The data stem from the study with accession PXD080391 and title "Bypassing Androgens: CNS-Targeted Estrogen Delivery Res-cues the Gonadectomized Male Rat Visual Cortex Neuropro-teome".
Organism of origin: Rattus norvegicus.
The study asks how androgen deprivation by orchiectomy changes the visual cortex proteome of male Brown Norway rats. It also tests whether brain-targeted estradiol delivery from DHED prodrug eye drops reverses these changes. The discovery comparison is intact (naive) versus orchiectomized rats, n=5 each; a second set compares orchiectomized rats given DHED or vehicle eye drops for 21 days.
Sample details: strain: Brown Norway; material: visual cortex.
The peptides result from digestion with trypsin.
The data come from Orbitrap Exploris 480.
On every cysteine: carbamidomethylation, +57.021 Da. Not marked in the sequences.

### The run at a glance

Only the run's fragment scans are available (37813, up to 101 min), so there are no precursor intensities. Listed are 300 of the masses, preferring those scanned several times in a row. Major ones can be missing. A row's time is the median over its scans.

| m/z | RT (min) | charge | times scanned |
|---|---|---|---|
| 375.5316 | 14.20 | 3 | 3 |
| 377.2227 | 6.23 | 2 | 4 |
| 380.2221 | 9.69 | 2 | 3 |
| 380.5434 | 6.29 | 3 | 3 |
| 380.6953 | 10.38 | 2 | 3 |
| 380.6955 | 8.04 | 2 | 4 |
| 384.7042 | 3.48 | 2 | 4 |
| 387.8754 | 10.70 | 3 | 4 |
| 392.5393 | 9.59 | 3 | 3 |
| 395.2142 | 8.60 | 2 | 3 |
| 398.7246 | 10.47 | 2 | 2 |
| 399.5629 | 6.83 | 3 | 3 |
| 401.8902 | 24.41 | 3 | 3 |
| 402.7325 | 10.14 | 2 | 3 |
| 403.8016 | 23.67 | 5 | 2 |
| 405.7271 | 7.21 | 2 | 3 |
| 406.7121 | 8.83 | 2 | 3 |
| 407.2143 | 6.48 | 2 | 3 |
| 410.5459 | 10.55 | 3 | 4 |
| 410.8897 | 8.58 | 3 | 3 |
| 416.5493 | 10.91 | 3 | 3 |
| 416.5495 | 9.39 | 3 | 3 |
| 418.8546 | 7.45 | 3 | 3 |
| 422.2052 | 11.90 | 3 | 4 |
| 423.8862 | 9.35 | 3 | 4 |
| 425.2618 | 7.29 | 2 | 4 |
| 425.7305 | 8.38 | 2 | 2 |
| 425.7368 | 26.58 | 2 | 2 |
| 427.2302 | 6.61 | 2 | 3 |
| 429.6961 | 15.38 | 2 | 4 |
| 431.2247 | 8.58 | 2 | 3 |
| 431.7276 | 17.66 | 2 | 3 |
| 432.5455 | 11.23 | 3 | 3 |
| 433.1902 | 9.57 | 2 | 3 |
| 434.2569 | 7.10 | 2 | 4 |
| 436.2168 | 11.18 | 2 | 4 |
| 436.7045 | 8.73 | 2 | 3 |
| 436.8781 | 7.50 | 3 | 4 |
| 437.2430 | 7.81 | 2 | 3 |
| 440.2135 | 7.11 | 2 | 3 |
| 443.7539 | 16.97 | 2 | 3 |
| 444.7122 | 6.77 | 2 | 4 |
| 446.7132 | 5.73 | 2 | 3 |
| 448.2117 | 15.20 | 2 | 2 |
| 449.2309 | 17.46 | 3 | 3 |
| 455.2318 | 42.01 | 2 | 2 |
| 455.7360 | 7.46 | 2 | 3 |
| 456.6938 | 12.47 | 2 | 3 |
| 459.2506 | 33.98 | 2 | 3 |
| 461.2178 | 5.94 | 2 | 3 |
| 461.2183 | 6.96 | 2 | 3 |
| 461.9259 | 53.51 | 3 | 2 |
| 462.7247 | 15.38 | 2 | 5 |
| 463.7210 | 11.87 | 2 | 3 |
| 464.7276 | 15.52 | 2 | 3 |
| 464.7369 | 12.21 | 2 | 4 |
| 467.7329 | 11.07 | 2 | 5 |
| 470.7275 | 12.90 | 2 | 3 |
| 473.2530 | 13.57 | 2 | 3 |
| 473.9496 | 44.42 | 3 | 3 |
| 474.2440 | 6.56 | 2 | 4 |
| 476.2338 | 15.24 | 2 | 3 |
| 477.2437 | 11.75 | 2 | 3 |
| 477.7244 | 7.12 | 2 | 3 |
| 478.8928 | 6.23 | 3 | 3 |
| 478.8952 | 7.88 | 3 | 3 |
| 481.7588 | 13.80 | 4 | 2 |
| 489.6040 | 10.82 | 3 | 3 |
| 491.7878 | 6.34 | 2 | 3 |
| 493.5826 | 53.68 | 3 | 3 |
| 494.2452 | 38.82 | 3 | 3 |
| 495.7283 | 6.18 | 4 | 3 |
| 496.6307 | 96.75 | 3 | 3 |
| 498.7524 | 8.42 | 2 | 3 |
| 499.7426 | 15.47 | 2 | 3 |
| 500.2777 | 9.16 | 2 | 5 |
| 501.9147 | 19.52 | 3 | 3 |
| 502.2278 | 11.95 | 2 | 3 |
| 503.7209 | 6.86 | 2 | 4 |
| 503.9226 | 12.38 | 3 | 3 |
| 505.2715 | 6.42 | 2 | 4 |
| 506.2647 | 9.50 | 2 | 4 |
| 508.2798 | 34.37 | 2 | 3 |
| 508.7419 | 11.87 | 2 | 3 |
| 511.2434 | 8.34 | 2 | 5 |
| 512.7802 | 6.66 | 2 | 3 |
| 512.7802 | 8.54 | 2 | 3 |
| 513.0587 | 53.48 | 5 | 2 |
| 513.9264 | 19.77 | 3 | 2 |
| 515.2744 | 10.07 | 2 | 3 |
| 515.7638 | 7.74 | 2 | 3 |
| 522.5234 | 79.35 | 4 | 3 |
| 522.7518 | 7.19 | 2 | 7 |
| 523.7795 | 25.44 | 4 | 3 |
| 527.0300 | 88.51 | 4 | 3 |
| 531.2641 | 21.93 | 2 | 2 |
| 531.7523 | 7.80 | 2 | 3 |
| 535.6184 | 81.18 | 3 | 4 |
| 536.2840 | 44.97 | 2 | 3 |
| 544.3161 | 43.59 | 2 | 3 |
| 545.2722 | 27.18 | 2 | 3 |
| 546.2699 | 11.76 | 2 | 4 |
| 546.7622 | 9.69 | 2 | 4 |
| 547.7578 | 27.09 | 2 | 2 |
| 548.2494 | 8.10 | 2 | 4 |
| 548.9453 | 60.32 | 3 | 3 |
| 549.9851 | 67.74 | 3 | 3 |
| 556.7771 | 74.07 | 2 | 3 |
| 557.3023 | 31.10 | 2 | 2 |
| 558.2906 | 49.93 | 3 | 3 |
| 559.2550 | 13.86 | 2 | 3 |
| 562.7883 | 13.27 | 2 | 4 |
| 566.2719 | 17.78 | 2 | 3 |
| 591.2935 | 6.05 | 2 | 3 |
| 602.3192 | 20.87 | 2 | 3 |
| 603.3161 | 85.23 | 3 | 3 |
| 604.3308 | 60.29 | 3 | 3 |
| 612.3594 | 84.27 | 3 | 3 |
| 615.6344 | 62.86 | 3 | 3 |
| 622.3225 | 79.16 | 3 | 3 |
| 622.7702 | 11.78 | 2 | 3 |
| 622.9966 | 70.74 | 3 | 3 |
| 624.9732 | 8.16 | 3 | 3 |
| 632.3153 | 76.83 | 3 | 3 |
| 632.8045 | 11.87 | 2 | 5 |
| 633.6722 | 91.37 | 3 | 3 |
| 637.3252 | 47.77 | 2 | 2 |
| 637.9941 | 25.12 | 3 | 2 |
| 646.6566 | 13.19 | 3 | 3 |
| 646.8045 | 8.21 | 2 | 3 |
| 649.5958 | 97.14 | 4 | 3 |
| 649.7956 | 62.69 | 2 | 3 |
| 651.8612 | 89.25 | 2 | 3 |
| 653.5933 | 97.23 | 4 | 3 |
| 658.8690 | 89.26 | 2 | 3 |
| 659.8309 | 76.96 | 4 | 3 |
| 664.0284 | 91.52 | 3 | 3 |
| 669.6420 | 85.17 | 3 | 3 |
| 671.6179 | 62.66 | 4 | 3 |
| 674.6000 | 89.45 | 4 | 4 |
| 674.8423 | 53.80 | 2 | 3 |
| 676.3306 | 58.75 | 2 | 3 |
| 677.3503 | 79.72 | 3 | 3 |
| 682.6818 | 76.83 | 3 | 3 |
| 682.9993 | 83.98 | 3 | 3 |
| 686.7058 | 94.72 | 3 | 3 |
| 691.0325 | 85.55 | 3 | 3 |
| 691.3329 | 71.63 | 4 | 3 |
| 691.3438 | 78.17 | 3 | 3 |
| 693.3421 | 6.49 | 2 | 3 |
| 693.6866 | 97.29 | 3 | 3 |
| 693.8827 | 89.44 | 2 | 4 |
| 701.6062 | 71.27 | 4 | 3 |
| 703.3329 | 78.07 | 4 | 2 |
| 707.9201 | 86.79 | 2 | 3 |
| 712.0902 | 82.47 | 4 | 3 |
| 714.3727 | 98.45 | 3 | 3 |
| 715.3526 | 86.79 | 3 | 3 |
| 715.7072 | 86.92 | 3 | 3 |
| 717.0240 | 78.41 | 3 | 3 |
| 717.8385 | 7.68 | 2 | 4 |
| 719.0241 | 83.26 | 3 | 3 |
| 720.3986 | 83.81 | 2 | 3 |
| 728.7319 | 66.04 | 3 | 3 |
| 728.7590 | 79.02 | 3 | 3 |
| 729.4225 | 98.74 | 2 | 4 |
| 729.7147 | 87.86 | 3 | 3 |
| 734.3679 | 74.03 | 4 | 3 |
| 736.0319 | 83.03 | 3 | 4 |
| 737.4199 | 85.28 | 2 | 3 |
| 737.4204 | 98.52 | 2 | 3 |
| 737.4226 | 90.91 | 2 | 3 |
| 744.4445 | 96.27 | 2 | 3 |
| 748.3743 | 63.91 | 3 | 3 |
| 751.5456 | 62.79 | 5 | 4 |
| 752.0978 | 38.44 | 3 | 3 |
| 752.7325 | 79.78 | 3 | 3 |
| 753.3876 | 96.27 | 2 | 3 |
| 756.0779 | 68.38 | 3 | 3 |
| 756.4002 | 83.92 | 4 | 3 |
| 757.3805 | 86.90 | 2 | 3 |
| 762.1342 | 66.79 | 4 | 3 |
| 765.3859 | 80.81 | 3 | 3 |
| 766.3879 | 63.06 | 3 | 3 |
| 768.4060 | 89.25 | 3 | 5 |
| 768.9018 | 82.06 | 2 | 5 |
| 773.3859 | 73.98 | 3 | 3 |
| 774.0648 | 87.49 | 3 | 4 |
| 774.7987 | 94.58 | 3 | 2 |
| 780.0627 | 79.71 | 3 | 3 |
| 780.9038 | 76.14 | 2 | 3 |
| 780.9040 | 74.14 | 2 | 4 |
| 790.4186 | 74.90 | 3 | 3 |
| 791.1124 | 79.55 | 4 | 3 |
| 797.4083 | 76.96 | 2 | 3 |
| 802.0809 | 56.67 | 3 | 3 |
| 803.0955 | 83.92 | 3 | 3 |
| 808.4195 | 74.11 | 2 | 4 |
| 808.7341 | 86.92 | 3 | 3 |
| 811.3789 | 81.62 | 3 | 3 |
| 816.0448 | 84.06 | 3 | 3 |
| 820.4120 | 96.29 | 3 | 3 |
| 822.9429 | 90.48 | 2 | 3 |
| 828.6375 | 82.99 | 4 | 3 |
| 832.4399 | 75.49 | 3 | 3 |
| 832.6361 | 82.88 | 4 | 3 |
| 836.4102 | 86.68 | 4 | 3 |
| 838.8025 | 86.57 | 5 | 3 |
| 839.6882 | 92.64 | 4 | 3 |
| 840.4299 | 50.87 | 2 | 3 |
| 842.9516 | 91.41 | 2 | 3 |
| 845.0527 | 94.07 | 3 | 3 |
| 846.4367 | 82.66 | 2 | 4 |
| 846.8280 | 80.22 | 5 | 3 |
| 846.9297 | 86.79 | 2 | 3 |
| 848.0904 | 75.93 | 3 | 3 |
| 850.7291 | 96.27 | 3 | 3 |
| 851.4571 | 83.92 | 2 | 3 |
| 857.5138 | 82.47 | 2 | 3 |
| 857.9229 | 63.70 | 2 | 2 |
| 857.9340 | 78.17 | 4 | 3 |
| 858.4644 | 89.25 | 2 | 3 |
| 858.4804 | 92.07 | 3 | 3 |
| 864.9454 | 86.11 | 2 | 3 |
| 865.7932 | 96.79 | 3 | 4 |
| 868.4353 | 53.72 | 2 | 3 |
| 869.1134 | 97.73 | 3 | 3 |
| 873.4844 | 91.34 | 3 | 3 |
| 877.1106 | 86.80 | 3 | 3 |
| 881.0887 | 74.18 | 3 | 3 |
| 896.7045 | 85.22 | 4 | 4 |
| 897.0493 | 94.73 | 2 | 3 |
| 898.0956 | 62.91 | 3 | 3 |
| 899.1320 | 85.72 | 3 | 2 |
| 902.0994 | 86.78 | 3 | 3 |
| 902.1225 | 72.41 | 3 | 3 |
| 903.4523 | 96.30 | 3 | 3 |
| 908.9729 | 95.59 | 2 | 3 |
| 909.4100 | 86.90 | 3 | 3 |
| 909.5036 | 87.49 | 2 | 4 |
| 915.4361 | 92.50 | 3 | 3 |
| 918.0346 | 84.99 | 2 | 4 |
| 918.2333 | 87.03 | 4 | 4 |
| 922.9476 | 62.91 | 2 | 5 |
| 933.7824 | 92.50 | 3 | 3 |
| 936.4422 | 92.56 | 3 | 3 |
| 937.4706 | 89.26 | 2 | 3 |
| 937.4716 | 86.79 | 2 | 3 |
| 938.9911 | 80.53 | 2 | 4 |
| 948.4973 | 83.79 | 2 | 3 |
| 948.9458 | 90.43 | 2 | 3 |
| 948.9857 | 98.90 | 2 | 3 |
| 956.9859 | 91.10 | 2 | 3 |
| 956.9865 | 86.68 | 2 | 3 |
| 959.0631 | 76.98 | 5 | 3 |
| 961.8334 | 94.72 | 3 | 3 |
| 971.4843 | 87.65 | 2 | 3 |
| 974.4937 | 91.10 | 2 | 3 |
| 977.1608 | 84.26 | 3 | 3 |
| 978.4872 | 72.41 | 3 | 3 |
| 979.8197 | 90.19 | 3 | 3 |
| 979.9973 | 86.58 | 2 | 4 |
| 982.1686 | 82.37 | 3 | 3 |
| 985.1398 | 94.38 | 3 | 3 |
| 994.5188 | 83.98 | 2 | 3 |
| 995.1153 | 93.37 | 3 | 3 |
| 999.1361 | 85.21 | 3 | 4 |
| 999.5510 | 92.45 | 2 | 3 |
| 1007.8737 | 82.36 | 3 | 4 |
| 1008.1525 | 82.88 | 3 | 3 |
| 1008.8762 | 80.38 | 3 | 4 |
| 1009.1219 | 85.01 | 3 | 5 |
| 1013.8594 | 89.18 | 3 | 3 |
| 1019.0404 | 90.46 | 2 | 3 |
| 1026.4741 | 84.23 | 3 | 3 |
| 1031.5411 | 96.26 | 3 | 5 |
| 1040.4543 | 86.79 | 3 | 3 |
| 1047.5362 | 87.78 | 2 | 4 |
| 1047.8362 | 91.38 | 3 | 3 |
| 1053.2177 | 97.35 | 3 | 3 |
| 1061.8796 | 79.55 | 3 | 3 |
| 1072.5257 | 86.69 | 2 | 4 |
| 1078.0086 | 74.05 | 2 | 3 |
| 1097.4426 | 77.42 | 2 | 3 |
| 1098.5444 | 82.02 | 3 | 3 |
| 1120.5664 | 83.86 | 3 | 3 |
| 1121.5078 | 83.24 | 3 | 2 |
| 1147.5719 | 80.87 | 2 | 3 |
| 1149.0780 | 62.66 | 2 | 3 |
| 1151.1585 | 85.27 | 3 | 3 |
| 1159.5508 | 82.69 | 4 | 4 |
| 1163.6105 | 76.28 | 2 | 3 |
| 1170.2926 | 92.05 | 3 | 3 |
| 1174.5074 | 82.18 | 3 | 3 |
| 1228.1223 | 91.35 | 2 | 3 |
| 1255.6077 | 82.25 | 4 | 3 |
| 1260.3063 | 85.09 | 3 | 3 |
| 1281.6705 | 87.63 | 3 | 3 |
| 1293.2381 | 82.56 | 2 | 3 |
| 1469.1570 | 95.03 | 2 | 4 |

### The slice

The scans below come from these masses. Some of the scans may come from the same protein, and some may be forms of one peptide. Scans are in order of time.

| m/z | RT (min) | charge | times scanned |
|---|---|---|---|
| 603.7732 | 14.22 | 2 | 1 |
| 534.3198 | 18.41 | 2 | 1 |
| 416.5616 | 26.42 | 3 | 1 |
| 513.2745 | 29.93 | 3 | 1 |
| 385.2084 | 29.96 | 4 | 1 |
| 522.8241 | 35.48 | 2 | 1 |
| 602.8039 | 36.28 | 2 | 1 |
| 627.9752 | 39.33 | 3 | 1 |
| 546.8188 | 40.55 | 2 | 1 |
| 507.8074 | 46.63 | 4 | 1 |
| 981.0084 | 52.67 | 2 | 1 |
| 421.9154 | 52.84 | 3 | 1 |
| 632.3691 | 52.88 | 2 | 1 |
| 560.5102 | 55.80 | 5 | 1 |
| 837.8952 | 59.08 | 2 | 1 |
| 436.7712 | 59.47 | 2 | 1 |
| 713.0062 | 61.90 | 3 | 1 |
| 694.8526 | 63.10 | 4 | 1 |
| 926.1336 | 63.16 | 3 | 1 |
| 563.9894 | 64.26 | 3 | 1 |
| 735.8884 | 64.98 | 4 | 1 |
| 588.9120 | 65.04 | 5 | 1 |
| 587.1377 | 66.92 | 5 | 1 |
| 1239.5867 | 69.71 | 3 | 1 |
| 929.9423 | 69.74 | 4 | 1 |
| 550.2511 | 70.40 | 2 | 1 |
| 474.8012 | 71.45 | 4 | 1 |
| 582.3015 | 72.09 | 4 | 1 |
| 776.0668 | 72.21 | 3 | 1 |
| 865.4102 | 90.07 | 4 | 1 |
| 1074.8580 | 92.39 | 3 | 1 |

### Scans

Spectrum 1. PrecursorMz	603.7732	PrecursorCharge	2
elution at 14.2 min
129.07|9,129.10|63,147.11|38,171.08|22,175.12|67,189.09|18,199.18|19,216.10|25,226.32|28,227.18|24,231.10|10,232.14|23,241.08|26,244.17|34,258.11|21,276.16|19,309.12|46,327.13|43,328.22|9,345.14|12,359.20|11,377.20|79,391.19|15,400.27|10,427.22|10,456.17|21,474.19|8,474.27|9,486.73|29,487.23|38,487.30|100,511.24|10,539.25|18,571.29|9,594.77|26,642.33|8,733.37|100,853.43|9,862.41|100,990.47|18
Annotated peaks: 487.30 (y4) | 862.41 (y7) | 733.37 (y6) | 129.10 (y1-H2O) | 327.13 (b3-H2O) | 487.23 (y8-NH3 2+) | 147.11 (y1) | 244.17 (y2) | 486.73 (y8-H2O 2+) | 594.77 (precursor-H2O 2+) | 216.10 (internal-SQ) | 258.11 (internal-QE) | 456.17 (b4-H2O) | 189.09 (a2) | 539.25 (y9 2+) | 990.47 (y8) | 345.14 (b3) | 400.27 (y3) | 474.19 (b4)
Top candidate: ESQEMDSRPK
How sure: firm
Protein: Adaptin ear-binding coat-associated protein 1 (Necap1, P69682)

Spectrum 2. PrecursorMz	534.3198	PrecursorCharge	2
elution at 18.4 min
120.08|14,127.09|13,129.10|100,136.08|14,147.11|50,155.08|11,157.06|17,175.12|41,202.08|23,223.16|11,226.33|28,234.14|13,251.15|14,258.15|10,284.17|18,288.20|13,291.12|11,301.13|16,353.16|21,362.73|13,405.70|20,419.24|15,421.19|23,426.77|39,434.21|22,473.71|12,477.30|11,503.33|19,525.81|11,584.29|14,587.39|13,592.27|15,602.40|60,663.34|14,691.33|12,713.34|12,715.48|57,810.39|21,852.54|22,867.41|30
Annotated peaks: 129.10 (y1-H2O) | 602.40 (y5) | 715.48 (y6) | 147.11 (y1) | 426.77 (y7 2+) | 852.54 (y7) | 353.16 (b3) | 503.33 (y4) | 477.30 (y8 2+) | 525.81 (precursor-NH3 2+)
Top candidate: NTHLVSLRK
How sure: firm
Protein: 2-oxoglutarate dehydrogenase-like, mitochondrial (Ogdhl, D3ZQD3)
Probably co-isolated: SNGPENWHK (2+, m/z 534.75): 202.08 (b2) | 284.17 (y2) | 584.29 (y4) | 713.34 (y5) | 810.39 (y6) | 867.41 (y7)

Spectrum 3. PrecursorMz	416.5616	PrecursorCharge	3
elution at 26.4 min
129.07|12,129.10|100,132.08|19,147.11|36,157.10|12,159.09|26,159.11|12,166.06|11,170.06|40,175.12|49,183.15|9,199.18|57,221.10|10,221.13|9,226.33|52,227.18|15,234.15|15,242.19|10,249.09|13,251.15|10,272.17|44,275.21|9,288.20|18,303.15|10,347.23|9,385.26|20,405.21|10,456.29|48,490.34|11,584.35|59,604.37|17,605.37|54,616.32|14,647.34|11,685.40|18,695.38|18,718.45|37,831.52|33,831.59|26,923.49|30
Annotated peaks: 129.10 (y1-H2O) | 147.11 (y1) | 159.09 (imm. W) | 234.15 (y2) | 347.23 (y3)
Top candidate: WVKQETEISK
How sure: good
Protein: Adaptin ear-binding coat-associated protein 1 (Necap1, P69682)

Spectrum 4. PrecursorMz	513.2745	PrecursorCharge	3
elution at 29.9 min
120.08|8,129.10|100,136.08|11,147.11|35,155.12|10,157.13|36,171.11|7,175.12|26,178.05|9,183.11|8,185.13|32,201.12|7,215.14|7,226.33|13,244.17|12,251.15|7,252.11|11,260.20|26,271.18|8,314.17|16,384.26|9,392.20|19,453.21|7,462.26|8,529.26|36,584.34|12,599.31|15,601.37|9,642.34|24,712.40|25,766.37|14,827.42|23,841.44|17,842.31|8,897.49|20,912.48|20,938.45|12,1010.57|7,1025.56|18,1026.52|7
Annotated peaks: 175.12 (y1) | 897.49 (y8) | 171.11 (b2) | 1010.57 (y9)
Top candidate: LGNQDLGDHATLKR
How sure: good
Protein: Serpin family F member 2 (Serpinf2, A0A8I6AQI7)
Probably co-isolated: LAELHSDLK (2+, m/z 513.28): 147.11 (y1) | 185.13 (b2) | 260.20 (y2) | 314.17 (b3) | 462.26 (y4) | 599.31 (y5) | 712.40 (y6) | 766.37 (b7) | 841.44 (y7) | 912.48 (y8)

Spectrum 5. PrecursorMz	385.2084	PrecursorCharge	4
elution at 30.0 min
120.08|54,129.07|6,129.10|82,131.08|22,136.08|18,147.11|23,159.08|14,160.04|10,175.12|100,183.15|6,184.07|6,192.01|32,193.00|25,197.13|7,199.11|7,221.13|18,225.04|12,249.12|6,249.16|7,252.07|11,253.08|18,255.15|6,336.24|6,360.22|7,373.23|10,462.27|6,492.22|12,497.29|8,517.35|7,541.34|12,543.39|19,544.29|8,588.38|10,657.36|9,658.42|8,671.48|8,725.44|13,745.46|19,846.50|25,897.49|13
Annotated peaks: 175.12 (y1) | 725.44 (y6) | 897.49 (y8) | 588.38 (y5) | 517.35 (y4)
Top candidate: LGNQDLGDHATLKR
How sure: good
Protein: Serpin family F member 2 (Serpinf2, A0A8I6AQI7)

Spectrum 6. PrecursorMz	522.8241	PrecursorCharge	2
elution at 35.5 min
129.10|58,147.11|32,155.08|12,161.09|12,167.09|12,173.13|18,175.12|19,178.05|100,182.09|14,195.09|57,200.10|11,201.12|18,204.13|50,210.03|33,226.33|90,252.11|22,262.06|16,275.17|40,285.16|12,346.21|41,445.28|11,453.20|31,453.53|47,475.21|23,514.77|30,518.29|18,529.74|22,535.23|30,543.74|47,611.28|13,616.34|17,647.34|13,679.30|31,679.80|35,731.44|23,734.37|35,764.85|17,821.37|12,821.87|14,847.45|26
Annotated peaks: 129.10 (y1-H2O) | 147.11 (y1) | 731.44 (y7) | 201.12 (b2) | 173.13 (a2)
Top candidate: LSIGNITAKK
How sure: good
Protein: Adaptin ear-binding coat-associated protein 1 (Necap1, P69682)
Probably co-isolated: HGGPADEERHVGDLGNVAAGK (4+, m/z 522.26): 195.09 (b2) | 204.13 (y2) | 252.11 (b3) | 275.17 (y3) | 346.21 (y4) | 445.28 (y5) | 535.23 (b6) | 616.34 (y7)

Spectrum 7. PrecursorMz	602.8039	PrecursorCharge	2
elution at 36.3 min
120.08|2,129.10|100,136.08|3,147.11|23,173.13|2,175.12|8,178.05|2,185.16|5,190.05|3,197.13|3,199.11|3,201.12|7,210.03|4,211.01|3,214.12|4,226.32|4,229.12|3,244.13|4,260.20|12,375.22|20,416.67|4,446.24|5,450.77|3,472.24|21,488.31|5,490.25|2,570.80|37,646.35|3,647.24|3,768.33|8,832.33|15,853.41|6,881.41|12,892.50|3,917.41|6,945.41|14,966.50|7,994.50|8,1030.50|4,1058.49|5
Annotated peaks: 129.10 (y1-H2O) | 570.80 (precursor-CH4SO 2+) | 147.11 (y1) | 832.33 (b7) | 945.41 (b8) | 260.20 (y2) | 881.41 (b8-CH4SO) | 994.50 (b9-CH4SO) | 768.33 (b7-CH4SO) | 917.41 (a8) | 1058.49 (b9) | 1030.50 (a9) | 416.67 (b7 2+) | 450.77 (y8 2+) | 190.05 (b1) | 647.24 (b5)
Top candidate: (+42.01)-M(+15.99)DRGEQGLLK
How sure: firm
Protein: Tumor protein D52 (Tpd52, A0ABK0LBP7)

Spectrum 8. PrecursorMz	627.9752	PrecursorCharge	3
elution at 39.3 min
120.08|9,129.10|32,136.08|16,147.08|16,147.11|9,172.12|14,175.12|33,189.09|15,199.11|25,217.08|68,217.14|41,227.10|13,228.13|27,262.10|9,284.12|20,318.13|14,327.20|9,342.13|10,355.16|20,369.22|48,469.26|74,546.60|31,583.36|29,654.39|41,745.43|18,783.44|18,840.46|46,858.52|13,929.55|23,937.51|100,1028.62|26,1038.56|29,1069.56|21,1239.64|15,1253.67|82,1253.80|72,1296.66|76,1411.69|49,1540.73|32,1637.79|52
Annotated peaks: 1296.66 (y12) | 1637.79 (y15) | 1411.69 (y13) | 217.14 (a2) | 175.12 (y1) | 1540.73 (y14) | 546.60 (y15 3+) | 1239.64 (y11) | 342.13 (internal-PED)
Top candidate: MIPEDGPAAQSPERVER
How sure: good
Protein: 2-oxoglutarate dehydrogenase-like, mitochondrial (Ogdhl, D3ZQD3)
Probably co-isolated: VQVALGNIASKR (2+, m/z 628.38): 228.13 (b2) | 327.20 (b3) | 745.43 (y7) | 858.52 (y8) | 929.55 (y9) | 1028.62 (y10)

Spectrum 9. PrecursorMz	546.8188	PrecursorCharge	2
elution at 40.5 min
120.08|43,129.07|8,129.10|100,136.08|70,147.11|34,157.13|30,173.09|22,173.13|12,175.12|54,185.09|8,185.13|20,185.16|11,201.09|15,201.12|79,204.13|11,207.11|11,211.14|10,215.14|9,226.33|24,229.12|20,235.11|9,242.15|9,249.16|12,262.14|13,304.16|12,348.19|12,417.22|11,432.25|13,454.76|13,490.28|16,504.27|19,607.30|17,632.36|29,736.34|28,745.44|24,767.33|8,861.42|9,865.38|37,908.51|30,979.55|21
Annotated peaks: 129.10 (y1-H2O) | 136.08 (imm. Y) | 147.11 (y1) | 908.51 (y7) | 157.13 (a2) | 632.36 (y5) | 745.44 (y6) | 979.55 (y8) | 185.13 (b2) | 504.27 (y4) | 490.28 (y8 2+) | 262.14 (y2) | 454.76 (y7 2+) | 348.19 (b3)
Top candidate: IAYIKLEDK
How sure: firm
Protein: Adaptin ear-binding coat-associated protein 1 (Necap1, P69682)

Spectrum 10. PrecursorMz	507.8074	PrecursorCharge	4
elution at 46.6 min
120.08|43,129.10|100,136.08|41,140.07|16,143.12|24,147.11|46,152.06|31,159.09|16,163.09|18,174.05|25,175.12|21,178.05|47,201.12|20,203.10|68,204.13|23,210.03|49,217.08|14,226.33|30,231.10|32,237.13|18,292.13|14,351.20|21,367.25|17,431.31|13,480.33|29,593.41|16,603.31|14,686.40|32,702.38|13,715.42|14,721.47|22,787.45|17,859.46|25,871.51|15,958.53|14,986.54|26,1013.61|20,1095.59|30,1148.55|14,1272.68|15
Annotated peaks: 129.10 (y1-H2O) | 147.11 (y1) | 1095.59 (y9) | 480.33 (b4) | 859.46 (y7) | 721.47 (b6) | 175.12 (b3-H2O 2+) | 237.13 (b2-NH3) | 367.25 (b3) | 593.41 (b5) | 958.53 (y8) | 431.31 (y3)
Top candidate: RPLILQLVHVSPEDKRK
How sure: firm
Protein: Dynamin-1-like protein (Dnm1l, O35303)

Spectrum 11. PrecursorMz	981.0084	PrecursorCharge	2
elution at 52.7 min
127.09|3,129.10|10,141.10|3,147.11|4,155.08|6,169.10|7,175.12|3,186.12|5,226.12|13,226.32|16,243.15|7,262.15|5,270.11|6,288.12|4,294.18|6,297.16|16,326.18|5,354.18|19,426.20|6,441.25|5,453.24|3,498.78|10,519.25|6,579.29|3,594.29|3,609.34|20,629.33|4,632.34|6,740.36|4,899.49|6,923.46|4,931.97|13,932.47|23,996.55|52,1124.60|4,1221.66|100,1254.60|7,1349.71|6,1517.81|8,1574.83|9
Annotated peaks: 1221.66 (y11) | 996.55 (y9) | 354.18 (internal-QPQ) | 297.16 (internal-PAQ) | 226.12 (internal-QP) | 498.78 (y9 2+) | 1574.83 (y15) | 1517.81 (y14) | 169.10 (internal-PA) | 899.49 (y8) | 632.34 (y5) | 519.25 (y4) | 270.11 (b3-H2O) | 1349.71 (y12) | 426.20 (b5-H2O) | 155.08 (internal-GP) | 262.15 (y2) | 740.36 (b8) | 288.12 (b3) | 1124.60 (y10) | 175.12 (y1) | 127.09 (internal-GP-CO) | 141.10 (internal-PA-CO) | 594.29 (b7-H2O)
Top candidate: EASVGPAQPQPPAVIQESR
How sure: firm
Protein: 2-oxoglutarate dehydrogenase-like, mitochondrial (Ogdhl, D3ZQD3)

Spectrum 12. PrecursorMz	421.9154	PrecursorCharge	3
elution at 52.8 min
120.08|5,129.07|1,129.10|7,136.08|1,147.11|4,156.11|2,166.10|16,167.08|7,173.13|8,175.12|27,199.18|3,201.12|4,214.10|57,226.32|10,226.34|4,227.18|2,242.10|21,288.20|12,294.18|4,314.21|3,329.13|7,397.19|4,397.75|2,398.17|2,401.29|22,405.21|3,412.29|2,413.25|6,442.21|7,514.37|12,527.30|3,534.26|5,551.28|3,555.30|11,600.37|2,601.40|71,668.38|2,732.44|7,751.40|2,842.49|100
Annotated peaks: 129.10 (y1-H2O) | 120.08 (imm. F) | 534.26 (y4-NH3) | 147.11 (y1) | 294.18 (y2) | 551.28 (y4) | 405.21 (y3-H2O) | 412.29 (b4) | 600.37 (b6) | 751.40 (y6)
Top candidate: KLGITSLQEFK
How sure: good
Protein: Tumor protein D52 (Tpd52, A0ABK0LBP7)

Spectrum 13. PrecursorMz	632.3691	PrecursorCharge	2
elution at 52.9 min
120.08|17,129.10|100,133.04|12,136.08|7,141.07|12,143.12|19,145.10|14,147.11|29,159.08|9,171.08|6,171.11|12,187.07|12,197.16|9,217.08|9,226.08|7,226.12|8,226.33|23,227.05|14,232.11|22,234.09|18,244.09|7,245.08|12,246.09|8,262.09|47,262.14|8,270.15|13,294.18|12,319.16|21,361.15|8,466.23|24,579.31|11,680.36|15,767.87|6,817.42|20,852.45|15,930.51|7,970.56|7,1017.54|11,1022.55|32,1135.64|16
Annotated peaks: 129.10 (y1-H2O) | 1022.55 (y9) | 147.11 (y1) | 120.08 (imm. F) | 1135.64 (y10) | 852.45 (y7) | 294.18 (y2) | 970.56 (b9)
Top candidate: KLGITSLQEFK
How sure: firm
Protein: Tumor protein D52 (Tpd52, A0ABK0LBP7)
Probably co-isolated: TCVADENAENCDKSIHTLFGDK (4+, m/z 631.78): 262.09 (b2) | 262.14 (y2) | 319.16 (y3) | 361.15 (b3) | 466.23 (y4) | 579.31 (y5) | 680.36 (y6) | 817.42 (y7) | 930.51 (y8) | 1017.54 (y9)

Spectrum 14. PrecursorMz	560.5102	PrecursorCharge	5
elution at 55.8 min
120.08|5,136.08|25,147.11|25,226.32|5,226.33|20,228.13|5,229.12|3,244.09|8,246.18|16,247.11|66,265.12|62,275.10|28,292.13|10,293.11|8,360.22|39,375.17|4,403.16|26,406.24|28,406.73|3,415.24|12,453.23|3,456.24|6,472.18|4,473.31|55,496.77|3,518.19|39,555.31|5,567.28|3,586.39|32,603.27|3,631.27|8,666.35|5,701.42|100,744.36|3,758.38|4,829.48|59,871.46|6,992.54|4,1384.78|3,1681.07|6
Annotated peaks: 147.11 (y1) | 120.08 (imm. F) | 555.31 (b10-H2O 2+) | 406.73 (y7-H2O 2+) | 1384.78 (b12)
Top candidate: ILRPGGCLFLKEPVETTGVNNDKIK
How sure: tentative
Protein: Anamorsin (Ciapin1, Q5XID1), if the peptide is right

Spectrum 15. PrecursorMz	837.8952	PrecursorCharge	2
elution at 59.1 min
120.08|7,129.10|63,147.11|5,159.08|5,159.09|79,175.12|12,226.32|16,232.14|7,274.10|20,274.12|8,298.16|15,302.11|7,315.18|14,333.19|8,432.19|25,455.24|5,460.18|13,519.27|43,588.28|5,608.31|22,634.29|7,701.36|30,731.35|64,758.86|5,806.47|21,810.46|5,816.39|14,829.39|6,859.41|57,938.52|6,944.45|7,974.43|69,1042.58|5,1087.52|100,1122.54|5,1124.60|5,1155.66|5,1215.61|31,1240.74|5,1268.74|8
Annotated peaks: 1087.52 (y9) | 159.09 (imm. W) | 974.43 (y8) | 731.35 (y6) | 859.41 (y7) | 519.27 (y4) | 1215.61 (y10) | 701.36 (b6) | 432.19 (a4) | 608.31 (y10 2+) | 274.10 (b3) | 315.18 (internal-WK) | 816.39 (b7) | 460.18 (b4) | 175.12 (y1) | 274.12 (internal-DW-CO) | 333.19 (y3) | 302.11 (internal-DW) | 944.45 (b8) | 634.29 (y5) | 232.14 (y2) | 829.39 (precursor-NH3 2+) | 588.28 (b5) | 159.08 (b2) | 758.86 (y12 2+)
Top candidate: ASDWKLDQPDWTGR
How sure: firm
Protein: Adaptin ear-binding coat-associated protein 1 (Necap1, P69682)

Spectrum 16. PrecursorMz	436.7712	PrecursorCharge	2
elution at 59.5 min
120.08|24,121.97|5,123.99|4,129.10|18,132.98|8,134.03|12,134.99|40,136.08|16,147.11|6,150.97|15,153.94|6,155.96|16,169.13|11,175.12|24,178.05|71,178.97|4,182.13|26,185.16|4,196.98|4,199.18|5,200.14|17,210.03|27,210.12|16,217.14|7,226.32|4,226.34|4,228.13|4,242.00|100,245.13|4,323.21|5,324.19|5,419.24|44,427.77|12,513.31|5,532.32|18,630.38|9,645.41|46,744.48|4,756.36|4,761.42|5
Annotated peaks: 645.41 (y5) | 419.24 (y3) | 175.12 (y1) | 120.08 (imm. F) | 532.32 (y4) | 200.14 (a2) | 210.12 (b2-H2O) | 427.77 (precursor-H2O 2+) | 323.21 (y5 2+) | 324.19 (b3-NH3) | 228.13 (b2) | 744.48 (y6)
Top candidate: QVLLPFR
How sure: firm
Protein: 2-oxoglutarate dehydrogenase-like, mitochondrial (Ogdhl, D3ZQD3)

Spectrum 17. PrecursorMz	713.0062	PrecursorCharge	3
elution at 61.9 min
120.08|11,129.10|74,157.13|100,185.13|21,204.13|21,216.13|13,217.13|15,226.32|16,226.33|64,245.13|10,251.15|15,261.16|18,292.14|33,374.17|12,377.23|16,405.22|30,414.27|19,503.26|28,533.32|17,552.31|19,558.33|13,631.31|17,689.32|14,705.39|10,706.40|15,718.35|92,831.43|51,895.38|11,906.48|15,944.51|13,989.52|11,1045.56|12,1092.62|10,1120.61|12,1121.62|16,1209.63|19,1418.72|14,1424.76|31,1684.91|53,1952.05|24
Annotated peaks: 718.35 (y13 2+) | 129.10 (y1-H2O) | 292.14 (y5 2+) | 503.26 (y9 2+) | 120.08 (imm. F)
Top candidate: KPTYDPVSEDPDPLSSDFK
How sure: speculative
Protein: Activated CDC42 kinase 1 (Tnk2, Q5U2X5), if the peptide is right
Probably co-isolated: ALPGHLKPFETLLSQNQGGK (3+, m/z 712.39): 185.13 (b2) | 204.13 (y2) | 261.16 (y3) | 631.31 (y6) | 831.43 (y8) | 944.51 (y9) | 1045.56 (y10) | 1418.72 (y13)

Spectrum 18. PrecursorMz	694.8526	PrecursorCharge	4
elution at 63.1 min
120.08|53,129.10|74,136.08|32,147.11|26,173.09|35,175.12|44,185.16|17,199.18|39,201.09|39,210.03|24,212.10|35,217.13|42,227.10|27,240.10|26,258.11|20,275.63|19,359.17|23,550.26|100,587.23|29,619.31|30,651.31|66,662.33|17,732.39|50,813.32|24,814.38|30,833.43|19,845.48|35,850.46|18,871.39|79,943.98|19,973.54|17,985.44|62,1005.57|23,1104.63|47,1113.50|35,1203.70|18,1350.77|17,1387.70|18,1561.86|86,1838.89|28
Annotated peaks: 1561.86 (y14) | 129.10 (y1-H2O) | 120.08 (imm. F) | 1104.63 (y10) | 201.09 (b2) | 173.09 (a2) | 587.23 (b5) | 147.11 (y1) | 813.32 (b7) | 1005.57 (y9) | 359.17 (internal-PNF) | 1203.70 (y11) | 973.54 (y18-H2O 2+) | 1350.77 (y12)
Top candidate: AEEQEPELTSTPNFVVEVTKTDGKK
How sure: good
Protein: Complement component 1 Q subcomponent-binding protein, mitochondrial (C1qbp, O35796)

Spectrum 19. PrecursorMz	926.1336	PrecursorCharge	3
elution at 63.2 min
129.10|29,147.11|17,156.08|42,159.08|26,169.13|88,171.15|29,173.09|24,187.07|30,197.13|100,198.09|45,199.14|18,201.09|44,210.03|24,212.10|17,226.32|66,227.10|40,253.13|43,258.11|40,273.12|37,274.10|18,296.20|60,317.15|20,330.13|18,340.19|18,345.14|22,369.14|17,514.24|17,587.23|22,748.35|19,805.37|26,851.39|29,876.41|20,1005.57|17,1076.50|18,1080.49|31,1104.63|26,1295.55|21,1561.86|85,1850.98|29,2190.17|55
Same neutral mass as scan 18, in a different charge state and at about the same time. Shared peaks include that scan's b2, b5, y1, y10 and y14.
Annotated peaks: 1561.86 (y14) | 2190.17 (y20) | 201.09 (b2) | 129.10 (y1-H2O) | 1850.98 (y17) | 1104.63 (y10) | 173.09 (a2) | 587.23 (b5) | 1295.55 (b12-NH3) | 340.19 (internal-PEL) | 330.13 (b3) | 274.10 (internal-TDG) | 147.11 (y1)
Top candidate: AEEQEPELTSTPNFVVEVTKTDGKK
How sure: good
Protein: Complement component 1 Q subcomponent-binding protein, mitochondrial (C1qbp, O35796)

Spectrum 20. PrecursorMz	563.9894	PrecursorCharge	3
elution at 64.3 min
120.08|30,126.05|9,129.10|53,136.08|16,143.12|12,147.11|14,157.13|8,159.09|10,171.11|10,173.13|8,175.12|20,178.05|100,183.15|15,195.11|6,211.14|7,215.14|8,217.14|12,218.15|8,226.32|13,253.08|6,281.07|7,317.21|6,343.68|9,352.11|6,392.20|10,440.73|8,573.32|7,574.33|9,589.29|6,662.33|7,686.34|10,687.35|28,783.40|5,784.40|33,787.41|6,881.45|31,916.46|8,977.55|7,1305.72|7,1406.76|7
Annotated peaks: 129.10 (y1-H2O) | 120.08 (imm. F) | 147.11 (y1) | 143.12 (a2) | 171.11 (b2) | 218.15 (y2) | 1406.76 (y12) | 1305.72 (y11) | 977.55 (y8)
Top candidate: LGITSLQEFKQNIAK
How sure: good
Protein: Tumor protein D52 (Tpd52, A0ABK0LBP7)

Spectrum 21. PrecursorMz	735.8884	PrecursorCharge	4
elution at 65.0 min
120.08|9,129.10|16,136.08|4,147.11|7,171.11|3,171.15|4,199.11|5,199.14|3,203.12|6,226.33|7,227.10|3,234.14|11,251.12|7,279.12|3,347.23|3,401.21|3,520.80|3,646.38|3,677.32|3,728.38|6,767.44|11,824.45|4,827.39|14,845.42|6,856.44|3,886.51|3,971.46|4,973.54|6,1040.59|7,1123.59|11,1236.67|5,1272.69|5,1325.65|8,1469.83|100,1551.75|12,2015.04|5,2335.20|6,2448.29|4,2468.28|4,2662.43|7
Annotated peaks: 129.10 (y1-H2O) | 120.08 (imm. F) | 147.11 (y1) | 251.12 (a2) | 2662.43 (y25) | 2335.20 (y22) | 2448.29 (y23) | 136.08 (imm. Y) | 279.12 (b2) | 401.21 (y4-H2O)
Top candidate: FMTLLGHSRPIWYVGREPAAAPATGNK
How sure: tentative
Protein: 2-oxoglutarate dehydrogenase-like, mitochondrial (Ogdhl, D3ZQD3), if the peptide is right
Probably co-isolated: LGWVRPDLGELSK (2+, m/z 735.41): 171.11 (b2) | 234.14 (y2) | 347.23 (y3) | 646.38 (y6) | 1123.59 (b10) | 1236.67 (b11)

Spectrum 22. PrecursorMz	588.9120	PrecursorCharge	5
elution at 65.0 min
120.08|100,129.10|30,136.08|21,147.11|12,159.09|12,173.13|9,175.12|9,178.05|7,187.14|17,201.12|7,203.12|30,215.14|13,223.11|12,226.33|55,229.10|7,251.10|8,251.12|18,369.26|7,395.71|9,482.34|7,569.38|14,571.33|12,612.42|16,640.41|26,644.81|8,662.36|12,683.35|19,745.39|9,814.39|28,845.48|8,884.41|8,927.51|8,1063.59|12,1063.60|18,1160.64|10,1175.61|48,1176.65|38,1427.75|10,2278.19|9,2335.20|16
Annotated peaks: 120.08 (imm. F) | 129.10 (y1-H2O) | 136.08 (imm. Y) | 251.12 (a2) | 2335.20 (y22) | 147.11 (y1) | 159.09 (imm. W) | 2278.19 (y21)
Top candidate: FMTLLGHSRPIWYVGREPAAAPATGNK
How sure: tentative
Protein: 2-oxoglutarate dehydrogenase-like, mitochondrial (Ogdhl, D3ZQD3), if the peptide is right

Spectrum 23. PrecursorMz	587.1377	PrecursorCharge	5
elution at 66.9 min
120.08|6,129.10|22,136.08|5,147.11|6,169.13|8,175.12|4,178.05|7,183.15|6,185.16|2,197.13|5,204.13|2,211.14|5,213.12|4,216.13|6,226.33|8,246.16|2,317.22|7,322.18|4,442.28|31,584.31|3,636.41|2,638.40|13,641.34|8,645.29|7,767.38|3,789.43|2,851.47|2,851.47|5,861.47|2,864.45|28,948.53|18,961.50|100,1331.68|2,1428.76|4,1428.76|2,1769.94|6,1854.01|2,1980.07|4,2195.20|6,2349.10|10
Annotated peaks: 442.28 (y4) | 638.40 (y6) | 2195.20 (b21) | 216.13 (b2) | 175.12 (y1) | 246.16 (y2) | 636.41 (b6) | 1854.01 (b18)
Top candidate: SKPIPIMPASPQKGHAVNLLDVPVPVAR
How sure: good
Protein: Dynamin-1-like protein (Dnm1l, O35303)

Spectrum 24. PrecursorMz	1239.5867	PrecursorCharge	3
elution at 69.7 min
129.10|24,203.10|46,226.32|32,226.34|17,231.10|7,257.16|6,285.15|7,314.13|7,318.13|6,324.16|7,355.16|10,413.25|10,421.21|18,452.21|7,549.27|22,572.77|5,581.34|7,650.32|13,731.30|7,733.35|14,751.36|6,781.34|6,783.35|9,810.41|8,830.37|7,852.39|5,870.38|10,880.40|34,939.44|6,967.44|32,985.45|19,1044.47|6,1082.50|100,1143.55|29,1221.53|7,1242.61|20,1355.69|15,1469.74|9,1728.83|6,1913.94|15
Annotated peaks: 1082.50 (y10) | 203.10 (y2) | 967.44 (y9-H2O) | 1143.55 (b13) | 129.10 (a2) | 549.27 (internal-PPPEQ) | 1242.61 (b14) | 985.45 (y9) | 421.21 (internal-EPPP) | 1355.69 (b15) | 1913.94 (b21) | 650.32 (internal-PPPEQT) | 870.38 (y8-H2O) | 355.16 (internal-PEQ) | 413.25 (b5) | 1469.74 (b16) | 810.41 (b10) | 452.21 (internal-PPEQ) | 314.13 (y3-H2O) | 231.10 (internal-TE) | 324.16 (internal-EPP) | 285.15 (b4) | 581.34 (b7) | 318.13 (internal-TES) | 257.16 (a4)
Top candidate: VGGAKPAGGDFGEVLNSTANATSTTTTEPPPEQTTESP
How sure: good
Protein: Tumor protein D52 (Tpd52, A0ABK0LBP7)

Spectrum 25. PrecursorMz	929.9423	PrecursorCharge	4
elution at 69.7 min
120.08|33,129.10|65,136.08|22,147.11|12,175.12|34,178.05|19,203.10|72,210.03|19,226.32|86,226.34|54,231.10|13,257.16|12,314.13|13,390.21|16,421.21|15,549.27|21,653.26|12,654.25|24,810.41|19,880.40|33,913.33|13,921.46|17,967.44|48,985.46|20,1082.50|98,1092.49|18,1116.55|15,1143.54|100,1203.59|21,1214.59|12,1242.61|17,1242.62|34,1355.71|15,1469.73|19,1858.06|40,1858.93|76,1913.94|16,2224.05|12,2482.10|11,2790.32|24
The same neutral mass as scan 24, at another charge and at about the same time. Shared peaks include scan 24's b10, b13, b14, b15, b16, b21, y2 and y10.
Annotated peaks: 1143.54 (b13) | 1082.50 (y10) | 203.10 (y2) | 129.10 (a2) | 967.44 (y9-H2O) | 120.08 (imm. F) | 549.27 (internal-PPPEQ) | 810.41 (b10) | 1469.73 (b16) | 1242.61 (b14) | 1913.94 (b21) | 421.21 (internal-EPPP) | 1355.71 (b15) | 231.10 (internal-TE) | 314.13 (y3-H2O) | 257.16 (internal-GAK)
Top candidate: VGGAKPAGGDFGEVLNSTANATSTTTTEPPPEQTTESP
How sure: tentative
Protein: Tumor protein D52 (Tpd52, A0ABK0LBP7), if the peptide is right

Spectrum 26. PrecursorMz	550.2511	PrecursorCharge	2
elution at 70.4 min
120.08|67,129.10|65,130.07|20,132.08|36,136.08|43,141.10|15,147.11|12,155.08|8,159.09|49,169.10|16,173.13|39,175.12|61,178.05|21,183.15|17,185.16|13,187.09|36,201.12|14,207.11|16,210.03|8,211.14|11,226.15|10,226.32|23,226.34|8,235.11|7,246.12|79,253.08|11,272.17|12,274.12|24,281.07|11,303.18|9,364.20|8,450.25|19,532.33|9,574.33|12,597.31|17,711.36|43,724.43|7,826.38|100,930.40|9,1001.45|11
Annotated peaks: 826.38 (y6) | 246.12 (a2) | 120.08 (imm. F) | 175.12 (y1) | 159.09 (imm. W) | 711.36 (y5) | 274.12 (b2) | 450.25 (y3) | 597.31 (y4) | 303.18 (y2)
Top candidate: SWDNFFQR
How sure: firm
Protein: 2-oxoglutarate dehydrogenase-like, mitochondrial (Ogdhl, D3ZQD3)

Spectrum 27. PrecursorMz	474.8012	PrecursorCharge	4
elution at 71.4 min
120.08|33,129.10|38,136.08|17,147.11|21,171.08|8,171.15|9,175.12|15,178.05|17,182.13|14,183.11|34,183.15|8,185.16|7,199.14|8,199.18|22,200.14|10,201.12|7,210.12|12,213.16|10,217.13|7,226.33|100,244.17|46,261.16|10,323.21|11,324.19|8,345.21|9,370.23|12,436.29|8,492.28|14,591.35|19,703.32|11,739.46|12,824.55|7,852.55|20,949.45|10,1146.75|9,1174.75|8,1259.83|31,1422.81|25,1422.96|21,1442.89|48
Annotated peaks: 1442.89 (y12) | 244.17 (y2) | 129.10 (y1-H2O) | 120.08 (imm. F) | 147.11 (y1) | 591.35 (y5) | 492.28 (y4) | 739.46 (internal-PFRKPL) | 210.12 (b2-H2O) | 323.21 (b3-H2O) | 200.14 (a2) | 345.21 (y3) | 436.29 (b4-H2O) | 1174.75 (b10-H2O) | 324.19 (b3-NH3)
Top candidate: QVLLPFRKPLIVFTPK
How sure: good
Protein: 2-oxoglutarate dehydrogenase-like, mitochondrial (Ogdhl, D3ZQD3)

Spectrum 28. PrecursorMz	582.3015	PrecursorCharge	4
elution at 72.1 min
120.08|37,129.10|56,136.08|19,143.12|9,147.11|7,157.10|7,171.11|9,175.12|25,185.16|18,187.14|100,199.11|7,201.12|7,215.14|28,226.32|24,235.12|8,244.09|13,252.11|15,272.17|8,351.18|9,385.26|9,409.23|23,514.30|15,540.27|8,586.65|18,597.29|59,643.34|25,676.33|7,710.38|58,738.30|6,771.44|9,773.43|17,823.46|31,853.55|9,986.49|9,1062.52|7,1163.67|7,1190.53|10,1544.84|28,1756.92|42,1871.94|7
Annotated peaks: 187.14 (a2) | 597.29 (y5) | 710.38 (y6) | 129.10 (internal-GV-CO) | 823.46 (y7) | 215.14 (b2) | 175.12 (y1) | 409.23 (y3) | 244.09 (internal-EN) | 143.12 (internal-LG-CO) | 171.11 (internal-LG) | 540.27 (y4) | 235.12 (internal-PH) | 157.10 (internal-GV) | 1062.52 (b10)
Top candidate: TIIDKSSEMGVENVILGMPHR
How sure: good
Protein: 2-oxoglutarate dehydrogenase-like, mitochondrial (Ogdhl, D3ZQD3)
Probably co-isolated: IVNHPTMLQDPDVREFLEKEELPR (5+, m/z 581.90): 272.17 (y2) | 385.26 (y3) | 514.30 (y4) | 643.34 (y5) | 771.44 (y6) | 1544.84 (y12) | 1756.92 (y14) | 1871.94 (y15)

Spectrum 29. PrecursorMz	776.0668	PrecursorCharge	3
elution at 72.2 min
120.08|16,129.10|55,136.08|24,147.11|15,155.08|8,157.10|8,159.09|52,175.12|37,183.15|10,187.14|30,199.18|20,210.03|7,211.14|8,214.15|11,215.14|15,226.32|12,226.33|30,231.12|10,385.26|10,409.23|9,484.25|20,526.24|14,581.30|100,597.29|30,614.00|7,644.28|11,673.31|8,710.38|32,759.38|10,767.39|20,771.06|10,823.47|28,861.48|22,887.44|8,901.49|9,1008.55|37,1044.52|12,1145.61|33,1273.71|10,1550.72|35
The same neutral mass as scan 28, in a different charge state and at about the same time. The peaks in common include that scan's b2, y1, y3, y5, y6 and y7.
Annotated peaks: 175.12 (y1) | 710.38 (y6) | 187.14 (a2) | 597.29 (y5) | 823.47 (y7) | 215.14 (b2) | 409.23 (y3)
Top candidate: TIIDKSSEMGVENVILGMPHR
How sure: good
Protein: 2-oxoglutarate dehydrogenase-like, mitochondrial (Ogdhl, D3ZQD3)

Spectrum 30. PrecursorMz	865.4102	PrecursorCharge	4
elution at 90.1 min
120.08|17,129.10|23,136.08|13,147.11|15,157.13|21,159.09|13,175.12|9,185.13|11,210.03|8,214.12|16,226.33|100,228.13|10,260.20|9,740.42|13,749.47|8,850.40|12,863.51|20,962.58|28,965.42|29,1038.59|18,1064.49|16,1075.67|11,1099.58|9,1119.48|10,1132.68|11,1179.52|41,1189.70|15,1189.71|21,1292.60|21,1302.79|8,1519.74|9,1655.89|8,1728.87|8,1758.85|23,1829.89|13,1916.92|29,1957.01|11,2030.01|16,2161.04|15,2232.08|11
Annotated peaks: 1916.92 (y16) | 1758.85 (y14) | 2030.01 (y17) | 2161.04 (y18) | 1829.89 (y15) | 2232.08 (y19) | 175.12 (y1)
Top candidate: TEPVAEEGEDAVAMLSAPETLTEEEQEELRR
How sure: tentative
Protein: Tumor protein D52 (Tpd52, A0ABK0LBP7), if the peptide is right

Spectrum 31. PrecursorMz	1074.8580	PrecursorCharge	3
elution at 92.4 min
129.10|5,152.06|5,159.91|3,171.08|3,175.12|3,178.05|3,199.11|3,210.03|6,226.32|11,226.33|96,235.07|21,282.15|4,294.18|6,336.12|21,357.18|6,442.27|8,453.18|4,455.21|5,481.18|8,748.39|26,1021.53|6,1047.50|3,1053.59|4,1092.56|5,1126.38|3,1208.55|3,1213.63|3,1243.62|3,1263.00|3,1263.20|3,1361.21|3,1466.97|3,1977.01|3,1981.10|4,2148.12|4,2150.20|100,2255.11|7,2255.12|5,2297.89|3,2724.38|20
Annotated peaks: 748.39 (y6) | 235.07 (b2) | 336.12 (b3) | 2724.38 (y26) | 481.18 (b4-H2O) | 1021.53 (y9) | 357.18 (internal-PTTG) | 294.18 (y2) | 129.10 (y1-H2O) | 455.21 (internal-IPED) | 1092.56 (y10) | 2255.12 (y21) | 171.08 (b2-CH4SO)
Top candidate: SM(+15.99)TYPTTGIPEDTLSHIGNVASSVPLEDFK
How sure: good
Protein: 2-oxoglutarate dehydrogenase-like, mitochondrial (Ogdhl, D3ZQD3)

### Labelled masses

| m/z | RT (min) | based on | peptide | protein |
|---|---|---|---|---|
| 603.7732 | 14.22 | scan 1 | ESQEMDSRPK | Necap1 |
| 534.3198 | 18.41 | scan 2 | NTHLVSLRK | Ogdhl |
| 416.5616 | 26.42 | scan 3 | WVKQETEISK | Necap1 |
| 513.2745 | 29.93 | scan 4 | LGNQDLGDHATLKR | Serpinf2 |
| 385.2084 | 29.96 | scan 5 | LGNQDLGDHATLKR | Serpinf2 |
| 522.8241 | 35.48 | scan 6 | LSIGNITAKK | Necap1 |
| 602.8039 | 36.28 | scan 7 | (+42.01)-M(+15.99)DRGEQGLLK | Tpd52 |
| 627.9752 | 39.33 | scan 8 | MIPEDGPAAQSPERVER | Ogdhl |
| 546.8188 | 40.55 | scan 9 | IAYIKLEDK | Necap1 |
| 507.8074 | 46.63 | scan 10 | RPLILQLVHVSPEDKRK | Dnm1l |
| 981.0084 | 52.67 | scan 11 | EASVGPAQPQPPAVIQESR | Ogdhl |
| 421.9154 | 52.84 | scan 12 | KLGITSLQEFK | Tpd52 |
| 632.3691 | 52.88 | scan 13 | KLGITSLQEFK | Tpd52 |
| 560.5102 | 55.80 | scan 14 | ILRPGGCLFLKEPVETTGVNNDKIK (uncertain) | Ciapin1, if the peptide is right |
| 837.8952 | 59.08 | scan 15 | ASDWKLDQPDWTGR | Necap1 |
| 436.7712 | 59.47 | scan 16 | QVLLPFR | Ogdhl |
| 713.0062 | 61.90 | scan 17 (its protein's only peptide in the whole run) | KPTYDPVSEDPDPLSSDFK (only a guess) | Tnk2, if the peptide is right (rests on one peptide) |
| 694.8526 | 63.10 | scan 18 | AEEQEPELTSTPNFVVEVTKTDGKK | C1qbp |
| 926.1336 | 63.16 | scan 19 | AEEQEPELTSTPNFVVEVTKTDGKK | C1qbp |
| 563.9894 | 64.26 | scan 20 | LGITSLQEFKQNIAK | Tpd52 |
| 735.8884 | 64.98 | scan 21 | FMTLLGHSRPIWYVGREPAAAPATGNK (uncertain) | Ogdhl, if the peptide is right |
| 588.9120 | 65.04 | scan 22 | FMTLLGHSRPIWYVGREPAAAPATGNK (uncertain) | Ogdhl, if the peptide is right |
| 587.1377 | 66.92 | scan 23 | SKPIPIMPASPQKGHAVNLLDVPVPVAR | Dnm1l |
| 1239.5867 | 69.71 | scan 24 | VGGAKPAGGDFGEVLNSTANATSTTTTEPPPEQTTESP | Tpd52 |
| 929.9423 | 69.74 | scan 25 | VGGAKPAGGDFGEVLNSTANATSTTTTEPPPEQTTESP (uncertain) | Tpd52, if the peptide is right |
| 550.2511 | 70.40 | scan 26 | SWDNFFQR | Ogdhl |
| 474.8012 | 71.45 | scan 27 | QVLLPFRKPLIVFTPK | Ogdhl |
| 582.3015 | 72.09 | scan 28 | TIIDKSSEMGVENVILGMPHR | Ogdhl |
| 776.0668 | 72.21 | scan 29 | TIIDKSSEMGVENVILGMPHR | Ogdhl |
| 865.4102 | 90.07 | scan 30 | TEPVAEEGEDAVAMLSAPETLTEEEQEELRR (uncertain) | Tpd52, if the peptide is right |
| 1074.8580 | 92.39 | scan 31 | SM(+15.99)TYPTTGIPEDTLSHIGNVASSVPLEDFK | Ogdhl |

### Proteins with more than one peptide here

- Scans 1, 3, 6, 9 and 15: 5 peptides of Adaptin ear-binding coat-associated protein 1 (Necap1, P69682). These scans cover residues 33-46, 55-63, 129-148 and 161-170 of its 277 residues.
- Scans 2, 8, 11, 16, 26, 27, 28, 29 and 31: 8 peptides of 2-oxoglutarate dehydrogenase-like, mitochondrial (Ogdhl, D3ZQD3). These scans cover residues 69-76, 80-98, 279-299, 588-617, 831-846, 870-886 and 986-994 of its 1010 residues. Scans 21 and 22 may belong here too.
- Scans 7, 12, 13, 20 and 24: 4 peptides of Tumor protein D52 (Tpd52, A0ABK0LBP7). These scans cover residues 139-148, 208-223 and 309-346 of its 346 residues. Scans 25 and 30 may belong here too.
- Scans 10 and 23: 2 peptides of Dynamin-1-like protein (Dnm1l, O35303). These scans cover residues 61-77 and 626-653 of its 755 residues.